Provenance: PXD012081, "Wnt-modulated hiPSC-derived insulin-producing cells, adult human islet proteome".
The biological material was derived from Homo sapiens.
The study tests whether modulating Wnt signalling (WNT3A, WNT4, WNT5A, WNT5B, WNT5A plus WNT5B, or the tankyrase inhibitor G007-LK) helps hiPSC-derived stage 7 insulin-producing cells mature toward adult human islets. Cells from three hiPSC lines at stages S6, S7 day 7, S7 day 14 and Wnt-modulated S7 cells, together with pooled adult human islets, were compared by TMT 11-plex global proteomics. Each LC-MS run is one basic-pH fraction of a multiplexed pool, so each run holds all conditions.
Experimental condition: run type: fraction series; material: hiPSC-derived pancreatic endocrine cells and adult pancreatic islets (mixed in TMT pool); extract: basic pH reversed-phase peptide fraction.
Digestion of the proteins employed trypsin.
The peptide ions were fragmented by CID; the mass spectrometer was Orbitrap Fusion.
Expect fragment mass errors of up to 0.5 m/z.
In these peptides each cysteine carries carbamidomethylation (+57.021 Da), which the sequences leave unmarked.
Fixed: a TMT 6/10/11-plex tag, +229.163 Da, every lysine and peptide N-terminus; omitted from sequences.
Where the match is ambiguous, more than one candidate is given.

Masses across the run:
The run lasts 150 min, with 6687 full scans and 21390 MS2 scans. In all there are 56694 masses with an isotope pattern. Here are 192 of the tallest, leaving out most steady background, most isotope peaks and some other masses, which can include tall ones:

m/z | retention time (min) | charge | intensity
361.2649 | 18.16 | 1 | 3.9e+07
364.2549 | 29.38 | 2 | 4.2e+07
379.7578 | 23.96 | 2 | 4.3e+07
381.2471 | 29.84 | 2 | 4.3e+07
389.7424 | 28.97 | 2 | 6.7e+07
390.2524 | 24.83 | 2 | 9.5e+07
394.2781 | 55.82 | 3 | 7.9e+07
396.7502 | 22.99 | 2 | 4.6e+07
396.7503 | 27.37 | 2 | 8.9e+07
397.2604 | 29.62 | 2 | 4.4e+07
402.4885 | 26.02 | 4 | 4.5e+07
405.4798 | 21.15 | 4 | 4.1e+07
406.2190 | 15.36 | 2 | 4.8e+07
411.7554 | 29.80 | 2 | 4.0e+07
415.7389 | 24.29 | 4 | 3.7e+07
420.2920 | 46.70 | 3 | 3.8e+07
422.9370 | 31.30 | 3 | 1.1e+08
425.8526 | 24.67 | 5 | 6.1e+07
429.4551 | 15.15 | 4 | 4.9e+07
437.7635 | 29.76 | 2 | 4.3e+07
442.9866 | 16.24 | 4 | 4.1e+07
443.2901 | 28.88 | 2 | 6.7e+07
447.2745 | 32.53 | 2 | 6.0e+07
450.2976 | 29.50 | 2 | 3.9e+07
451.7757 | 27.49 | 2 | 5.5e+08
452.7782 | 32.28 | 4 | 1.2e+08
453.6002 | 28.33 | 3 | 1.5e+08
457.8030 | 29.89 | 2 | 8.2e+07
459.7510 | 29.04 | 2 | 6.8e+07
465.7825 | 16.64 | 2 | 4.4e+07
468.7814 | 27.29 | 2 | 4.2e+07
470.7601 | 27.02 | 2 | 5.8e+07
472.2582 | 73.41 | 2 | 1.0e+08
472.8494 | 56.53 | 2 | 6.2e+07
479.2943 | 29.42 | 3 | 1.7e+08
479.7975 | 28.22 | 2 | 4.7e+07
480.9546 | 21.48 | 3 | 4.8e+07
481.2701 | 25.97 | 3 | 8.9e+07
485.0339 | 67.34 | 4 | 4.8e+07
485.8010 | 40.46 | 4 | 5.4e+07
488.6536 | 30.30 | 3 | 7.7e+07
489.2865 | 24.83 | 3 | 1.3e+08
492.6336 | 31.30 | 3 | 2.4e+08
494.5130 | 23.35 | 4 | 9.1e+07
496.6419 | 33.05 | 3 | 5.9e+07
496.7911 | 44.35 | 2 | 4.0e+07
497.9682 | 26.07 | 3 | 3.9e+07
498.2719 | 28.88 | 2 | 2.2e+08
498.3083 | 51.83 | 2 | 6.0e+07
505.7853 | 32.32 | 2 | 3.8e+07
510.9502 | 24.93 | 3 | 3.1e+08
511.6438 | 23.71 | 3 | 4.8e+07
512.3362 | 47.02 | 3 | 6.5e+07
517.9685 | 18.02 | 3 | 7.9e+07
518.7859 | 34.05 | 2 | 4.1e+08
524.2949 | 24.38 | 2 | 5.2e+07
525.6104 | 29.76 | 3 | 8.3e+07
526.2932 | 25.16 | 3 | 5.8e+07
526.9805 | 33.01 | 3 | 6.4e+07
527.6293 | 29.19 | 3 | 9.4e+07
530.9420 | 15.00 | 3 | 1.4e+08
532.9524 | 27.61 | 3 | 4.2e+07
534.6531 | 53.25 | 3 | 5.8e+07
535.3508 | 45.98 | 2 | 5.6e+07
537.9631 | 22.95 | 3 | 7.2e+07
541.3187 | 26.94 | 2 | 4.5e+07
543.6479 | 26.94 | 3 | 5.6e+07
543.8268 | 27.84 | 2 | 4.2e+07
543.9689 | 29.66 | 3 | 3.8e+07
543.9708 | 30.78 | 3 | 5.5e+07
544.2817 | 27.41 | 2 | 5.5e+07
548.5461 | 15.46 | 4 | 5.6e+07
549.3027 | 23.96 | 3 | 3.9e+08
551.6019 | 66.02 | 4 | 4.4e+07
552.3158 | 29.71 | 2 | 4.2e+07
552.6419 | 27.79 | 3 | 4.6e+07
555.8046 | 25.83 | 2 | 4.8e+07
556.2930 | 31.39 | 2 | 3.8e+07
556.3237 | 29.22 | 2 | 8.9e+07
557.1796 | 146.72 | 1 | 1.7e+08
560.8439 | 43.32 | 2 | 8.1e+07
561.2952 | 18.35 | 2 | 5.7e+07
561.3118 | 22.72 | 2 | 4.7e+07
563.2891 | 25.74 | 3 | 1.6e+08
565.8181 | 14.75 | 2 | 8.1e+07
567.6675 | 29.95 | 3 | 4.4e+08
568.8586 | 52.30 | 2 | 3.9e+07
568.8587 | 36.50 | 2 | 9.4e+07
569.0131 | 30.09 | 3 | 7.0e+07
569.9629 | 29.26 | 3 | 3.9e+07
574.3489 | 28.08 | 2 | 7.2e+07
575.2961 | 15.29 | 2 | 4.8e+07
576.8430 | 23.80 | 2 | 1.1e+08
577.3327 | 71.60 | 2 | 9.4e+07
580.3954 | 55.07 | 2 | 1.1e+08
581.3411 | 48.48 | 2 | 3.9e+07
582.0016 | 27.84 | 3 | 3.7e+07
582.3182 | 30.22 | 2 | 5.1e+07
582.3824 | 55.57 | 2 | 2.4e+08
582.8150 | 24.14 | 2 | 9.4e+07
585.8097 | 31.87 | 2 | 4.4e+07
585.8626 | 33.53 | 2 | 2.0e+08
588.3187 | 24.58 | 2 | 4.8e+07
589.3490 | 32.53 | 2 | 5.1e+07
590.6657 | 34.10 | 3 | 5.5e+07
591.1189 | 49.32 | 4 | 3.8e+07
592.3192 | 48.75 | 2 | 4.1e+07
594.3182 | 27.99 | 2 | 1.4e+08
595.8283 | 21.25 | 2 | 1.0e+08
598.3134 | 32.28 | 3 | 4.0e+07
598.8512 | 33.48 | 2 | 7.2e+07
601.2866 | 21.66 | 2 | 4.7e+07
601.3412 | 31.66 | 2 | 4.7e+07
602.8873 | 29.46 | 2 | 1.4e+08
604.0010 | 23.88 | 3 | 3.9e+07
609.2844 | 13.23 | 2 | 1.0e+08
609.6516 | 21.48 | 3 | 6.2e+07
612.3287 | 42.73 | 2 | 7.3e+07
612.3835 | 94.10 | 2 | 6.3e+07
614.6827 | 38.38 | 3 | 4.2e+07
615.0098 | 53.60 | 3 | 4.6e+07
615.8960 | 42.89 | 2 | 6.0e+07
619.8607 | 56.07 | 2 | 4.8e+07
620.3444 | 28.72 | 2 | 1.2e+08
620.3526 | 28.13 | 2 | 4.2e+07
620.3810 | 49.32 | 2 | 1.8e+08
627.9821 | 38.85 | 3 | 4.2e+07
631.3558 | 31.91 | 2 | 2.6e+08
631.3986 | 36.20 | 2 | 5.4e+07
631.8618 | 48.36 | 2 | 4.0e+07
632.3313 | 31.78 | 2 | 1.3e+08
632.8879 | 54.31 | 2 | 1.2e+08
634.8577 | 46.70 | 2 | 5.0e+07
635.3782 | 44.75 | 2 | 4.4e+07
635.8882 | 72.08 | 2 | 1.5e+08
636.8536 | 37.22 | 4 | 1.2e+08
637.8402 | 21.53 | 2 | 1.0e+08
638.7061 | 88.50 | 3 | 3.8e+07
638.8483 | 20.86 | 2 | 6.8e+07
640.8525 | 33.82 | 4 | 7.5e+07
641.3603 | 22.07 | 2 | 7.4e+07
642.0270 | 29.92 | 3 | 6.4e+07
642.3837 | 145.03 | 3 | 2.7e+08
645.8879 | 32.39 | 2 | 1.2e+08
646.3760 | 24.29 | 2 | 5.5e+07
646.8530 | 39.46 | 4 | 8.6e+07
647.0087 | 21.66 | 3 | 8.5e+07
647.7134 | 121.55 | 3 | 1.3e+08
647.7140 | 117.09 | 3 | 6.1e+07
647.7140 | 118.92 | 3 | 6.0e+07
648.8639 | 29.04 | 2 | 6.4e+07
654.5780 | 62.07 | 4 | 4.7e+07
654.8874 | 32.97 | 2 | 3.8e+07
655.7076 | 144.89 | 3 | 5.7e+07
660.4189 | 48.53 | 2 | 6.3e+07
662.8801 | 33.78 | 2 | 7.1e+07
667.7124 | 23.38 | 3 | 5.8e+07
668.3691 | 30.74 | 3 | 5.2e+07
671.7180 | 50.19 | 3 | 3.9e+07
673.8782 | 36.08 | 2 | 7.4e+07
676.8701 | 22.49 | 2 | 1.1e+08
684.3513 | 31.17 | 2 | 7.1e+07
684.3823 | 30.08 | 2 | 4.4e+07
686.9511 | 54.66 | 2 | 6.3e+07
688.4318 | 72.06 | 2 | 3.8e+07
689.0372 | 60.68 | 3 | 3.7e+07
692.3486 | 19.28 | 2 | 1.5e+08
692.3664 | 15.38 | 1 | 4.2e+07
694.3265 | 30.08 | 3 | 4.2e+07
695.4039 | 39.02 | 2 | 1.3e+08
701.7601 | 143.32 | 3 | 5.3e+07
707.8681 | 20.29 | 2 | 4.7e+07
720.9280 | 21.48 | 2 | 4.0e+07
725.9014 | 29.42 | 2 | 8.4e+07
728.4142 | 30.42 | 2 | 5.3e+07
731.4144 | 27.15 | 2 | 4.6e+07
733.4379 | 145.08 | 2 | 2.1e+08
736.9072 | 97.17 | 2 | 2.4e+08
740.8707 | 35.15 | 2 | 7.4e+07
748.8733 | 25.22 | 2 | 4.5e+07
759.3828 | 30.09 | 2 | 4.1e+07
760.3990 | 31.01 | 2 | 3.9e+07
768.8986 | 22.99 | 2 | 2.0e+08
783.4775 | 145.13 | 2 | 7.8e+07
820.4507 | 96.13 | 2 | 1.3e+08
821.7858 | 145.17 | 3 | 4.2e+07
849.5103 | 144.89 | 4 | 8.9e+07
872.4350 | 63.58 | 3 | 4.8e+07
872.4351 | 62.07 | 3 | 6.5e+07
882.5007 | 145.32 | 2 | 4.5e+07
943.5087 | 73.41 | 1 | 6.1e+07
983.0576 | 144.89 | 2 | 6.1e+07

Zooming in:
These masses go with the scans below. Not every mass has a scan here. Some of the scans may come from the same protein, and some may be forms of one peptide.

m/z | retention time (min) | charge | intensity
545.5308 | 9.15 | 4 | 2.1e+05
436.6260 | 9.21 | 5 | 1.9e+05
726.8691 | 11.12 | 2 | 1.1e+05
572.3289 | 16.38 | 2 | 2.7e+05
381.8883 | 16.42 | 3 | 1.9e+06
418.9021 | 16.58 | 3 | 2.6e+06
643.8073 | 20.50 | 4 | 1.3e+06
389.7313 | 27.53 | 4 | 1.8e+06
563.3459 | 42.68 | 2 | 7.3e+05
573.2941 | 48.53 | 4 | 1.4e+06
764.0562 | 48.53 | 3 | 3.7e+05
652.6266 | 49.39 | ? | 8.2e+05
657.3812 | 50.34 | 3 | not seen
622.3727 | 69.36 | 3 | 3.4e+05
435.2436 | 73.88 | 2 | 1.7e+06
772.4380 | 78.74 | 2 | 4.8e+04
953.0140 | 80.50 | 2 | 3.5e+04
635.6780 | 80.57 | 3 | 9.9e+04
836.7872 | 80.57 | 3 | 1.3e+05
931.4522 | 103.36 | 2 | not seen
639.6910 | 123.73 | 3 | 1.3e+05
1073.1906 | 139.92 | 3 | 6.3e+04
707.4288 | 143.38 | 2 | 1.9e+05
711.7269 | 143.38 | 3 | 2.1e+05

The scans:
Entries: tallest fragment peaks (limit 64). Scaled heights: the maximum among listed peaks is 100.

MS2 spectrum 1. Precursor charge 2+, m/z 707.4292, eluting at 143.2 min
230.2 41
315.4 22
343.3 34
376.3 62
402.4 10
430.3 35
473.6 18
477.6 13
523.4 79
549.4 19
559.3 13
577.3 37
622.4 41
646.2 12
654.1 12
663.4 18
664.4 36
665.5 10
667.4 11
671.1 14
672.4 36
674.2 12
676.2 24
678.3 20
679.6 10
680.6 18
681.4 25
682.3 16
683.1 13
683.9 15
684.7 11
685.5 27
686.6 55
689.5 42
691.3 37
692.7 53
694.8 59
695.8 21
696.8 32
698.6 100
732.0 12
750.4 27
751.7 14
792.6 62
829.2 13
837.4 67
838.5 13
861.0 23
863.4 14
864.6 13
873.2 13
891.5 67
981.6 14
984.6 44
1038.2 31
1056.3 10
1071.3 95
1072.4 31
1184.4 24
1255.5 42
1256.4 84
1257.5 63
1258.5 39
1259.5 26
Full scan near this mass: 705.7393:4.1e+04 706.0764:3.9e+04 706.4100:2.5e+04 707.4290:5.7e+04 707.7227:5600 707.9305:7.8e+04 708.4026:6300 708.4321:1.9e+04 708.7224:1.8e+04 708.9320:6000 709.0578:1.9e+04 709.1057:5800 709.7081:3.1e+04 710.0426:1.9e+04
Candidate peptides:
- LSFSQVFK - 0.99
From: Anaphase-promoting complex subunit 5 (ANAPC5, Q9UJX4)
Annotated peaks:
315.4	a1
343.3	b1
376.3	y1
402.4	a2
430.3	b2
523.4	y2
549.4	a3
559.3	b3-H2O
577.3	b3
622.4	y3
664.4	b4
665.5	b4 M+1
698.6	precursor-H2O++
750.4	y4
792.6	b5
837.4	y5
838.5	y5 M+1
891.5	b6
984.6	y6

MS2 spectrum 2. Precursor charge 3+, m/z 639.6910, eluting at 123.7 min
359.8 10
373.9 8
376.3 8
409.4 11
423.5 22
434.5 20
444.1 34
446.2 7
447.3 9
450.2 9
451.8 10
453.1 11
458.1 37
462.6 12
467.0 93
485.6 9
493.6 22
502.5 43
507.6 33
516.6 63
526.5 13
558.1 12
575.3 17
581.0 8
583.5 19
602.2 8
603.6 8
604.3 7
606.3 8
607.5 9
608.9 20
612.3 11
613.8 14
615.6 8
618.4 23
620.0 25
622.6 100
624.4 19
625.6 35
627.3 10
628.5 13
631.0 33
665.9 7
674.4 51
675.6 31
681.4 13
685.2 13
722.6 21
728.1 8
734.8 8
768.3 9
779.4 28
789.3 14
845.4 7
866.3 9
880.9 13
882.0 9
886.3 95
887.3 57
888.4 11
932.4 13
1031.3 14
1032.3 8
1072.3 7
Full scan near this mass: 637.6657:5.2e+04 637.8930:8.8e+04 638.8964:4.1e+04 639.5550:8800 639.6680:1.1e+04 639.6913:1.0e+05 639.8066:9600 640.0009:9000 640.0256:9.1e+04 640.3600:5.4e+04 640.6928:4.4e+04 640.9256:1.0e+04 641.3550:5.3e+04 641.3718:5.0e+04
Candidate peptides:
- RCTVVSVPDSLLWR - 0.99
From: BTB/POZ domain-containing protein KCTD12 (KCTD12, Q96CX2)
Annotated peaks:
444.1	y7++
467.0	b6++
493.6	y8++
516.6	b7++
622.6	b9++
665.9	b10++
674.4	y5
722.6	b11++
789.3	y6
845.4	b5
886.3	y7
887.3	y7 M+1
932.4	b6
1031.3	b7
1032.3	b7 M+1
1072.3	y9

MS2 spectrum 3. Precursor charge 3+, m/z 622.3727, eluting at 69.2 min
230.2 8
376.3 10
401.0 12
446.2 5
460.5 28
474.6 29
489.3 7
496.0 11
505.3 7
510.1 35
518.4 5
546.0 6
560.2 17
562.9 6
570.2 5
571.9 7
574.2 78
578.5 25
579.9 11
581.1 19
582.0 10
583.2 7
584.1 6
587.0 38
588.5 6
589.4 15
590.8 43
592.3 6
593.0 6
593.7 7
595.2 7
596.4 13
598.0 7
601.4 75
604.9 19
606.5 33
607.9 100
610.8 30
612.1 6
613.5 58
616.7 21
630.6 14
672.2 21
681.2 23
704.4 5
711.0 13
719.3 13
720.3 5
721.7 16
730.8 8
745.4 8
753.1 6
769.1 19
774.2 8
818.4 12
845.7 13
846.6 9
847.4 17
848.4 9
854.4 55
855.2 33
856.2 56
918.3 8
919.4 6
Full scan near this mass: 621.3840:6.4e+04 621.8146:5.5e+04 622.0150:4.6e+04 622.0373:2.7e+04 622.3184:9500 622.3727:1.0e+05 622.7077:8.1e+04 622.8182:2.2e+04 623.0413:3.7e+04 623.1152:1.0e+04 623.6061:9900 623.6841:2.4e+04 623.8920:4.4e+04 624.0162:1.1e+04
Candidate peptides:
- VKNFAQLTVSGSR - 0.99
From: Replication factor C subunit 4 (RFC4, P35249)
Annotated peaks:
401.0	b3++
474.6	b4++
505.3	y5
510.1	b5++
574.2	b6++
590.8	y11++
606.5	y6
616.7	precursor-H2O+++
630.6	b7++
672.2	b8-H2O++
681.2	b8++
719.3	y7
720.3	y7 M+1
769.1	y12++
774.2	b10++
847.4	y8
848.4	y8 M+1

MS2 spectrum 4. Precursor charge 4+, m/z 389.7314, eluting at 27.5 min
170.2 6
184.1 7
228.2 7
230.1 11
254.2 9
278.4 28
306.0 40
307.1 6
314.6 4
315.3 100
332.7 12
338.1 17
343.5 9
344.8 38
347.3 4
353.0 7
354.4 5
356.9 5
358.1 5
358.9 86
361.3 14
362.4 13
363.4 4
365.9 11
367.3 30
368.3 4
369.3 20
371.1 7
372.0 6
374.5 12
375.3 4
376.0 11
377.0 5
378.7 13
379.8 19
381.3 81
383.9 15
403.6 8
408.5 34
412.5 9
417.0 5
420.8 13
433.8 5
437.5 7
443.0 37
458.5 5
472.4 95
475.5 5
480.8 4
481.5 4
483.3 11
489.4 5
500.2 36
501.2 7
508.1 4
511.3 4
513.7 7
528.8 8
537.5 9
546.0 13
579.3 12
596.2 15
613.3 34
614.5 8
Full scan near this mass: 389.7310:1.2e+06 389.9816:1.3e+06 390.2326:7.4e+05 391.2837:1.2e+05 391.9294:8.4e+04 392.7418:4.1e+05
Candidate peptides:
- HVLHVQLNRPN - 0.99
From: Delta(3,5)-Delta(2,4)-dienoyl-CoA isomerase, mitochondrial (ECH1, Q13011)
Annotated peaks:
230.1	y2
315.3	b6+++
358.9	b4++
367.3	b1
368.3	b1 M+1
408.5	b5++
420.8	y7++
443.0	b9+++
472.4	b6++
483.3	y4-NH3
489.4	y8++
500.2	y4
501.2	y4 M+1
546.0	y9++
579.3	b3
613.3	y5
614.5	y5 M+1

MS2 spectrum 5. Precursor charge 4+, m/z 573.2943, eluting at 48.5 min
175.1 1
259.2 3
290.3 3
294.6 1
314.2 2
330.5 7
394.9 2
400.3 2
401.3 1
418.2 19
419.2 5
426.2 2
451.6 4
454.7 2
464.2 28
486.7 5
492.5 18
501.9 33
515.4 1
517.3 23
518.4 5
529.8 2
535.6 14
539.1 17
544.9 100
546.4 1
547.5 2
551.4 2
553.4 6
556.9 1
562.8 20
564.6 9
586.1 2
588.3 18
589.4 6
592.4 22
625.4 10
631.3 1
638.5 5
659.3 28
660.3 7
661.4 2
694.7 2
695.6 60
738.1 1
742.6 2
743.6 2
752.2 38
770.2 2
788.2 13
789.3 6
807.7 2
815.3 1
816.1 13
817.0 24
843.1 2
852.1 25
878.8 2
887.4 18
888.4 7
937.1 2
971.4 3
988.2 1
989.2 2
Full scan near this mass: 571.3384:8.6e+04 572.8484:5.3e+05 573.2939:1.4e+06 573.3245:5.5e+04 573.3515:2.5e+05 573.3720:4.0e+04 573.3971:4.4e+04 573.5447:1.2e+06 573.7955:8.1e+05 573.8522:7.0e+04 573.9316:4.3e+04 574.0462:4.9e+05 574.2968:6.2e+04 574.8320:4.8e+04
Candidate peptides:
- HTLEQHNWNIEAAVQDR - 0.99
From: FAS-associated factor 2 (FAF2, Q96CS3)
Annotated peaks:
259.2	y4++
394.9	y7++
418.2	y3
419.2	y3 M+1
464.2	b9+++
501.9	b10+++
517.3	y4
518.4	y4 M+1
544.9	b11+++
553.4	a3
588.3	y5
589.4	y5 M+1
625.4	b14+++
638.5	b8++
659.3	y6
660.3	y6 M+1
695.6	b9++
752.2	b10++
788.2	y7
789.3	y7 M+1
852.1	b12++
887.4	b13++

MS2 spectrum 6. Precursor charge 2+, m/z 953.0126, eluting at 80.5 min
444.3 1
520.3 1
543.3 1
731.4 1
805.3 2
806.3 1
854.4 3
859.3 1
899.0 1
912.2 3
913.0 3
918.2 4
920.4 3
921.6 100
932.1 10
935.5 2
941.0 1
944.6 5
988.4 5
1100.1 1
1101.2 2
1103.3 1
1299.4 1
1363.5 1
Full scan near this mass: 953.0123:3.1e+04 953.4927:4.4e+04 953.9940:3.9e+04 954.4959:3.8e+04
Candidate peptides:
- YTM(+15.99)YQNQLLEK - 0.90
From: Serine/threonine-protein kinase SMG1 (SMG1, Q96Q15)
Annotated peaks:
932.1	b5
944.6	precursor-NH3++

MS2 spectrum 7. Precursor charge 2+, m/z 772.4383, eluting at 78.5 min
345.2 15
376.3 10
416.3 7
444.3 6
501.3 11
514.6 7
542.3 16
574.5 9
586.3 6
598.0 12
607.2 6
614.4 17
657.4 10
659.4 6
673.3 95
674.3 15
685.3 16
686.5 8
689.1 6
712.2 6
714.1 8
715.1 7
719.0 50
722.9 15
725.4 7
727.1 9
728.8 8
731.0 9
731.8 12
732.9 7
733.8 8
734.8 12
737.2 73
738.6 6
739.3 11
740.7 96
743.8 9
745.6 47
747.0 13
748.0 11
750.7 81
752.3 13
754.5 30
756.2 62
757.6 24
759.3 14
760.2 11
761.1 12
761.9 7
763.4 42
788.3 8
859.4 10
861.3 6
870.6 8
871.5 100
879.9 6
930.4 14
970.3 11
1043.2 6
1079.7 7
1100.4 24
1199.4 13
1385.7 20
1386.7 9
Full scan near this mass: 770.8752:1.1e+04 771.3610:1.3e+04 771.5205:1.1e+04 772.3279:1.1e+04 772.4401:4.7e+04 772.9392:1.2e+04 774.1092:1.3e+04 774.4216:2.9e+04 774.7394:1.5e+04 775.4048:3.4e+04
Candidate peptides:
- DVGLAADVGTLQR - 0.99
From: Delta(3,5)-Delta(2,4)-dienoyl-CoA isomerase, mitochondrial (ECH1, Q13011)
Annotated peaks:
345.2	b1
444.3	b2
501.3	b3
574.5	y5
586.3	a4
614.4	b4
657.4	a5
673.3	y6
674.3	y6 M+1
685.3	b5
686.5	b5 M+1
756.2	b6
763.4	precursor-H2O++
788.3	y7
859.4	y8
871.5	b7
930.4	y9
970.3	b8
1100.4	y11
1199.4	y12

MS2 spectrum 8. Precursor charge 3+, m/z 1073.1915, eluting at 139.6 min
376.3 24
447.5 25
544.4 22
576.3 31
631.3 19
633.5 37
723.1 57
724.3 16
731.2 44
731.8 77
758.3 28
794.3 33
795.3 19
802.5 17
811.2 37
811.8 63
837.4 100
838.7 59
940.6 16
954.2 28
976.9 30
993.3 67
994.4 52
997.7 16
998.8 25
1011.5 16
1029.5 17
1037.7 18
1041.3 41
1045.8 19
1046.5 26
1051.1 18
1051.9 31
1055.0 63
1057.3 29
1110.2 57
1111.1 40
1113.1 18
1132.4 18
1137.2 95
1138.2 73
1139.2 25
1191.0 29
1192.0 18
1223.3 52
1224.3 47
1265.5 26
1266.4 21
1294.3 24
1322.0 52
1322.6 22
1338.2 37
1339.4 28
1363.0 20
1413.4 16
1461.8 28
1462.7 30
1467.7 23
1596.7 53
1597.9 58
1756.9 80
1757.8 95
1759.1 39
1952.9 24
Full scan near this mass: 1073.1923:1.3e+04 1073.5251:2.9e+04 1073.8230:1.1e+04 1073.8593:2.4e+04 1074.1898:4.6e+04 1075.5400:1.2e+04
Candidate peptides:
- TNVSYCGVLDEECPVQGSGVNFEAK - 0.99
From: Voltage-dependent L-type calcium channel subunit beta-3 (CACNB3, P54284)
Annotated peaks:
576.3	y3
631.3	b4
723.1	y4
731.8	y12++
794.3	b5
795.3	b5 M+1
811.8	y13++
837.4	y5
940.6	y15++
954.2	b6
976.9	b15++
993.3	y7
994.4	y7 M+1
997.7	y16++
1041.3	b16++
1045.8	y17-NH3++ or y17-H2O++
1110.2	b8
1111.1	b8 M+1
1113.1	b18++
1132.4	y19++ or b19-H2O++
1137.2	y9
1138.2	y9 M+1
1191.0	b20++
1223.3	b9
1224.3	b9 M+1
1265.5	y10
1266.4	y10 M+1
1294.3	y21++
1322.0	b22++
1338.2	b10
1952.9	b15

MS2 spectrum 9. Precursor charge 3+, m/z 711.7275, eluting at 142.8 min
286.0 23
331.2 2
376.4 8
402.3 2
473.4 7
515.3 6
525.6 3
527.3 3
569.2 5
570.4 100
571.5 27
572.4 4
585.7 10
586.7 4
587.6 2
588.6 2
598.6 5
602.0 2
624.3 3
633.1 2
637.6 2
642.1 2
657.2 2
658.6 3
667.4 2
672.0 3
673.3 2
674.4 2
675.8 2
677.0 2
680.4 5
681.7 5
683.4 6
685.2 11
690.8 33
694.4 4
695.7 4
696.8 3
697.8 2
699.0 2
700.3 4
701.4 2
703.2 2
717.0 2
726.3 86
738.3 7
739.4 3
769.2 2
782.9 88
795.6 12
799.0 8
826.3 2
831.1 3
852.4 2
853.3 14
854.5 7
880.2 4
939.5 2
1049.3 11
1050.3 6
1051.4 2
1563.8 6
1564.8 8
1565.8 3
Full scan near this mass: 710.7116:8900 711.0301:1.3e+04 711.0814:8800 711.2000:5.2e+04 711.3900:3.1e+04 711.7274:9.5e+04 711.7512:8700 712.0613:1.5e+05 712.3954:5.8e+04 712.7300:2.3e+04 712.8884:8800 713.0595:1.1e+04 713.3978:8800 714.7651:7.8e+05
Candidate peptides:
- FM(+15.99)TLDPVSQDALPPK - 0.99
From: Mediator of RNA polymerase II transcription subunit 17 (MED17, Q9NVC6)
Annotated peaks:
286.0	y3++
376.4	y1
473.4	y2
570.4	y3
571.5	y3 M+1
683.4	y4
690.8	b10++
726.3	b11++
738.3	b4
739.4	b4 M+1
782.9	b12++
831.1	b13++
853.3	b5
854.5	b5 M+1
1049.3	b7
1050.3	b7 M+1
1563.8	b12

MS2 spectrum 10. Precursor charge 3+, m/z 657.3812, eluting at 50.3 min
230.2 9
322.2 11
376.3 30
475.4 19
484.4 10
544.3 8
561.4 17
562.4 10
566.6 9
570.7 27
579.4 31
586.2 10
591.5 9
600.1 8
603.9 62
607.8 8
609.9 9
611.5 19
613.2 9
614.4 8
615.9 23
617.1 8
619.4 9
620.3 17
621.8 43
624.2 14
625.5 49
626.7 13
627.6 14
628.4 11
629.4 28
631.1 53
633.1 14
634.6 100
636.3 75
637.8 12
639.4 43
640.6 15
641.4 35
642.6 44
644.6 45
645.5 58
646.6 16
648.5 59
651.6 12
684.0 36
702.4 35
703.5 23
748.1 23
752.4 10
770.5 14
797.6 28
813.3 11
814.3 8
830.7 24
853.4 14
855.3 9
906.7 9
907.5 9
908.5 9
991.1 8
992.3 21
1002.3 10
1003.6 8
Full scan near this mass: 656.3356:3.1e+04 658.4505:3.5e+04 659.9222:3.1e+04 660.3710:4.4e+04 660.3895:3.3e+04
Candidate peptides:
- LSPPQYSHQVQVK isolated at M+1 - 0.99
From: Forkhead box protein P4 (FOXP4, Q8IVH2)
Annotated peaks:
376.3	y1
475.4	y2
484.4	y6++
570.7	b8++
625.5	b9-H2O++
634.6	b9++
684.0	b10++
702.4	y4
748.1	b11++
752.4	b5
770.5	y11++
797.6	b12++
830.7	y5

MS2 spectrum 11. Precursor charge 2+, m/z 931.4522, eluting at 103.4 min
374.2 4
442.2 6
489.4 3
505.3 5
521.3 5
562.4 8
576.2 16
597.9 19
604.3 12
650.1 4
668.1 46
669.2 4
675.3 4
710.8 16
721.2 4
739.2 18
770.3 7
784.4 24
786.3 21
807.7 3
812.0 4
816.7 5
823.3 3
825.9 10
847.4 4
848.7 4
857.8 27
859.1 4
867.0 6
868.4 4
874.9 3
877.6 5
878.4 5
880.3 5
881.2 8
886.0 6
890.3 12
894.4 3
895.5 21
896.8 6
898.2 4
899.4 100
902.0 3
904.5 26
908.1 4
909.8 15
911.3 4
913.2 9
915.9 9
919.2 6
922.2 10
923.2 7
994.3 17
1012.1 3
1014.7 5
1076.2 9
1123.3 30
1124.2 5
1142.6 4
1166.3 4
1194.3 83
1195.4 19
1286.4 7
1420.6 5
Candidate peptides:
- QFAPIHAEAPEFM(+15.99)E - 0.99
From: ATP synthase F(1) complex subunit beta, mitochondrial (ATP5F1B, P06576)
Annotated peaks:
442.2	y3
562.4	b8++
576.2	b3
597.9	b9++
650.1	y5-H2O
668.1	y5
669.2	y5 M+1
710.8	b11++
721.2	y6-H2O
739.2	y6
784.4	b12++
786.3	b5
857.8	b13++
895.5	a6
922.2	precursor-H2O++
994.3	b7
1076.2	y9
1123.3	b8
1124.2	b8 M+1
1194.3	b9
1195.4	b9 M+1
1286.4	y11
1420.6	b11

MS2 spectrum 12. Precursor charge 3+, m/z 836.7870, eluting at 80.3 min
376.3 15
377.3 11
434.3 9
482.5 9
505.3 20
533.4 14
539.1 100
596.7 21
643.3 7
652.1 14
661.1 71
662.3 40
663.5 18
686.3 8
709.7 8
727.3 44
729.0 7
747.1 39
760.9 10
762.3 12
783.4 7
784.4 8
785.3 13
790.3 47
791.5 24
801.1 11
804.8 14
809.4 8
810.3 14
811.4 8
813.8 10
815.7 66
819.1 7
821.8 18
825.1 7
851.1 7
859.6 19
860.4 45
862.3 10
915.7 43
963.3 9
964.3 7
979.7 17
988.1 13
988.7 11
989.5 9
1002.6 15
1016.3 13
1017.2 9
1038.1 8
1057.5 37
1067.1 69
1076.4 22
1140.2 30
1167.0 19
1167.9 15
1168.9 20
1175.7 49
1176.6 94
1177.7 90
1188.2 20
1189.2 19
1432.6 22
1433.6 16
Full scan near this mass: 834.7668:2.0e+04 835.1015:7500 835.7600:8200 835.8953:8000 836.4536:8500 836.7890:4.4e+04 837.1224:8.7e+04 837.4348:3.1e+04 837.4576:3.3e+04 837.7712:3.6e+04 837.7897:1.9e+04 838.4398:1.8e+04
Candidate peptides:
- FGVEQPEGDEDLTKEK - 0.99
From: DNA-directed RNA polymerase II subunit RPB1 (POLR2A, P24928)
Annotated peaks:
376.3	y1
434.3	b2
482.5	y4++
505.3	y2 or a3
533.4	b3
539.1	y5++
661.1	y7++
747.1	y9++
762.3	a5
790.3	b5
791.5	b5 M+1
851.1	y11-H2O++
860.4	y11++
862.3	y3
963.3	y4
964.3	y4 M+1
988.7	y13++
1002.6	b14++
1016.3	b7
1017.2	b7 M+1
1038.1	y14++
1076.4	y5
1432.6	b11
1433.6	b11 M+1

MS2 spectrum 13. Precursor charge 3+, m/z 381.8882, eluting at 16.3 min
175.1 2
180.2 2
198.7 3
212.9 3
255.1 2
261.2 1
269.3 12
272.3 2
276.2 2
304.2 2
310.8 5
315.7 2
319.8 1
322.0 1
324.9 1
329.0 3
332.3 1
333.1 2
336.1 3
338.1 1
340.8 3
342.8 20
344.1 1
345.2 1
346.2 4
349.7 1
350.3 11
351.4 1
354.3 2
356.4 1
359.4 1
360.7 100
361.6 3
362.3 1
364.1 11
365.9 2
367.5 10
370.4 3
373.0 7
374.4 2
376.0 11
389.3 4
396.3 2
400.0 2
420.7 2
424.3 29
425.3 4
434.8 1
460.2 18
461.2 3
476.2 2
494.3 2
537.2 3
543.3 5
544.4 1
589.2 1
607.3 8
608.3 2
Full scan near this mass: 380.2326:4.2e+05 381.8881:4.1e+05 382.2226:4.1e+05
Candidate peptides:
- GHLM(+15.99)AITR - 0.99
From: DNA-directed RNA polymerase II subunit RPB1 (POLR2A, P24928)
Annotated peaks:
269.3	b3++
276.2	y2
304.2	y5++
342.8	b4++
360.7	y6++
376.0	precursor-H2O+++
389.3	y3
424.3	b2
425.3	b2 M+1
460.2	y4
461.2	y4 M+1
537.2	b3
607.3	y5
608.3	y5 M+1

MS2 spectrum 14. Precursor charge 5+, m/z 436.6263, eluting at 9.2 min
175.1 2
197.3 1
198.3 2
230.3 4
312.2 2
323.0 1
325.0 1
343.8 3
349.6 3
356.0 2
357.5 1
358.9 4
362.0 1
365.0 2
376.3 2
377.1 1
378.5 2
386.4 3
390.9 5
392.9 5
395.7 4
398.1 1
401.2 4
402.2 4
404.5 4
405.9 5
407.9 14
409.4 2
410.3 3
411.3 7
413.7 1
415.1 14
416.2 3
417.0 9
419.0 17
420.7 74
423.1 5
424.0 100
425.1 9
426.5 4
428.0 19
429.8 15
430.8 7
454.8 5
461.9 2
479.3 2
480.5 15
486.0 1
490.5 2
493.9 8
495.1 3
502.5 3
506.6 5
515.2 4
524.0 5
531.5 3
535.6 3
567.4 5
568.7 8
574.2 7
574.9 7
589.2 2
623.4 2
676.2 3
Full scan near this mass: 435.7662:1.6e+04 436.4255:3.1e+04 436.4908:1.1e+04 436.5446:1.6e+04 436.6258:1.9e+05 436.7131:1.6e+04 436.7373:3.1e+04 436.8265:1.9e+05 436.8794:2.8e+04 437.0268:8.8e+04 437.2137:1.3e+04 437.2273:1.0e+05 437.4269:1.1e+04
Candidate peptides:
- EKENSM(+15.99)LREEM(+15.99)HR - 0.98
From: ELKS/Rab6-interacting/CAST family member 1 (ERC1, Q8IUD2)
Annotated peaks:
312.2	y2
407.9	y9+++
480.5	b4++

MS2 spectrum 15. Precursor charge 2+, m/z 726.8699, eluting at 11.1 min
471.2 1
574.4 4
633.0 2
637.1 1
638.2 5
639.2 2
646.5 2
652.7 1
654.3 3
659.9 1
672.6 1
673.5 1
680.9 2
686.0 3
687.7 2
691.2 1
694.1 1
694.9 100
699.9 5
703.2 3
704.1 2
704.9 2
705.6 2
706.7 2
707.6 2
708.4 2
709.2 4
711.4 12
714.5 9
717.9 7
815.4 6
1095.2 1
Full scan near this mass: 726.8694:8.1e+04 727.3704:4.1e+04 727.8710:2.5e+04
Candidate peptides:
- QLTQDM(+15.99)STQR - 0.90
From: Serine/threonine-protein kinase SMG1 (SMG1, Q96Q15)
Annotated peaks:
638.2	y5
639.2	y5 M+1
717.9	precursor-H2O++
815.4	b5

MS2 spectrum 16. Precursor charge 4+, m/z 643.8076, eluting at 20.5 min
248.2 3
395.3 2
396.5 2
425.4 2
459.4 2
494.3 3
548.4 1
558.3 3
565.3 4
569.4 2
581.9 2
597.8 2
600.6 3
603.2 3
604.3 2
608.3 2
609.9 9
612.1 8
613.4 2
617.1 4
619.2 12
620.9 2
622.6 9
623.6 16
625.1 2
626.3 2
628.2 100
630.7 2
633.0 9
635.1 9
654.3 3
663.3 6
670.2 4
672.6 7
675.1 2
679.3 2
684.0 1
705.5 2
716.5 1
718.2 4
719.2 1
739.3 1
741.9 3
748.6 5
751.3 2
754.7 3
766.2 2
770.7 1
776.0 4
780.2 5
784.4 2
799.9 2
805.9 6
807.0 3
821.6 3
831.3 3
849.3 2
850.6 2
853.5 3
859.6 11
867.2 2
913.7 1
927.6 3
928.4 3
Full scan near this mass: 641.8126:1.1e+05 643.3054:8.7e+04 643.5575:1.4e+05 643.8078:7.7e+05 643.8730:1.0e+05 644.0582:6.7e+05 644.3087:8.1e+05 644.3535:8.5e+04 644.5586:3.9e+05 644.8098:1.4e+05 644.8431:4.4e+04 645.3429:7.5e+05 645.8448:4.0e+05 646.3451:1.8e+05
Candidate peptides: not identified

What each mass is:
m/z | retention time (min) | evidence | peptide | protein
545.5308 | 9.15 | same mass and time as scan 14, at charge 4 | EKENSM(+15.99)LREEM(+15.99)HR | ERC1
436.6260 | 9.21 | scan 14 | EKENSM(+15.99)LREEM(+15.99)HR | ERC1
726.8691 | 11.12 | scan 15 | QLTQDM(+15.99)STQR | SMG1
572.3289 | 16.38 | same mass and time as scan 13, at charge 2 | GHLM(+15.99)AITR | POLR2A
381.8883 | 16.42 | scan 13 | GHLM(+15.99)AITR | POLR2A
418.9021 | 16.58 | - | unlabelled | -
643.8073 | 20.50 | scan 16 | unlabelled | -
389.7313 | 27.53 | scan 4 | HVLHVQLNRPN | ECH1
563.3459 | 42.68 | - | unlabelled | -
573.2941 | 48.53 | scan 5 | HTLEQHNWNIEAAVQDR | FAF2
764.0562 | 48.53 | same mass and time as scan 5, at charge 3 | HTLEQHNWNIEAAVQDR | FAF2
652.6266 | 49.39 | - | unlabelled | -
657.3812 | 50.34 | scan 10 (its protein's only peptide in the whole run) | LSPPQYSHQVQVK isolated at M+1 | FOXP4 (rests on one peptide)
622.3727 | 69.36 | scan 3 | VKNFAQLTVSGSR | RFC4
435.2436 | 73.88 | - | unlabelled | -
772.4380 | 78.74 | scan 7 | DVGLAADVGTLQR | ECH1
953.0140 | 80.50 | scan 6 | YTM(+15.99)YQNQLLEK | SMG1
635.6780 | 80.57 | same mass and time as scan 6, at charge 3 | YTM(+15.99)YQNQLLEK | SMG1
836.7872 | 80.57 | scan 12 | FGVEQPEGDEDLTKEK | POLR2A
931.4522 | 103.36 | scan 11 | QFAPIHAEAPEFM(+15.99)E | ATP5F1B
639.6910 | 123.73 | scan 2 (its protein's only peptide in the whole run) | RCTVVSVPDSLLWR | KCTD12 (rests on one peptide)
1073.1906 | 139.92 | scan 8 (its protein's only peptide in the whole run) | TNVSYCGVLDEECPVQGSGVNFEAK | CACNB3 (rests on one peptide)
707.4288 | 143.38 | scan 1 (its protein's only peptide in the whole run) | LSFSQVFK | ANAPC5 (rests on one peptide)
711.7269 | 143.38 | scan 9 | FM(+15.99)TLDPVSQDALPPK | MED17

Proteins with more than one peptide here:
- Scans 4 and 7: 2 peptides of Delta(3,5)-Delta(2,4)-dienoyl-CoA isomerase, mitochondrial (ECH1, Q13011). These scans cover residues 66-76 and 199-211 of its 328 residues.
- Scans 6 and 15: 2 peptides of Serine/threonine-protein kinase SMG1 (SMG1, Q96Q15). These scans cover residues 1399-1409 and 3378-3387 of its 3661 residues.
- Scans 12 and 13: 2 peptides of DNA-directed RNA polymerase II subunit RPB1 (POLR2A, P24928). These scans cover residues 164-179 and 1409-1416 of its 1970 residues.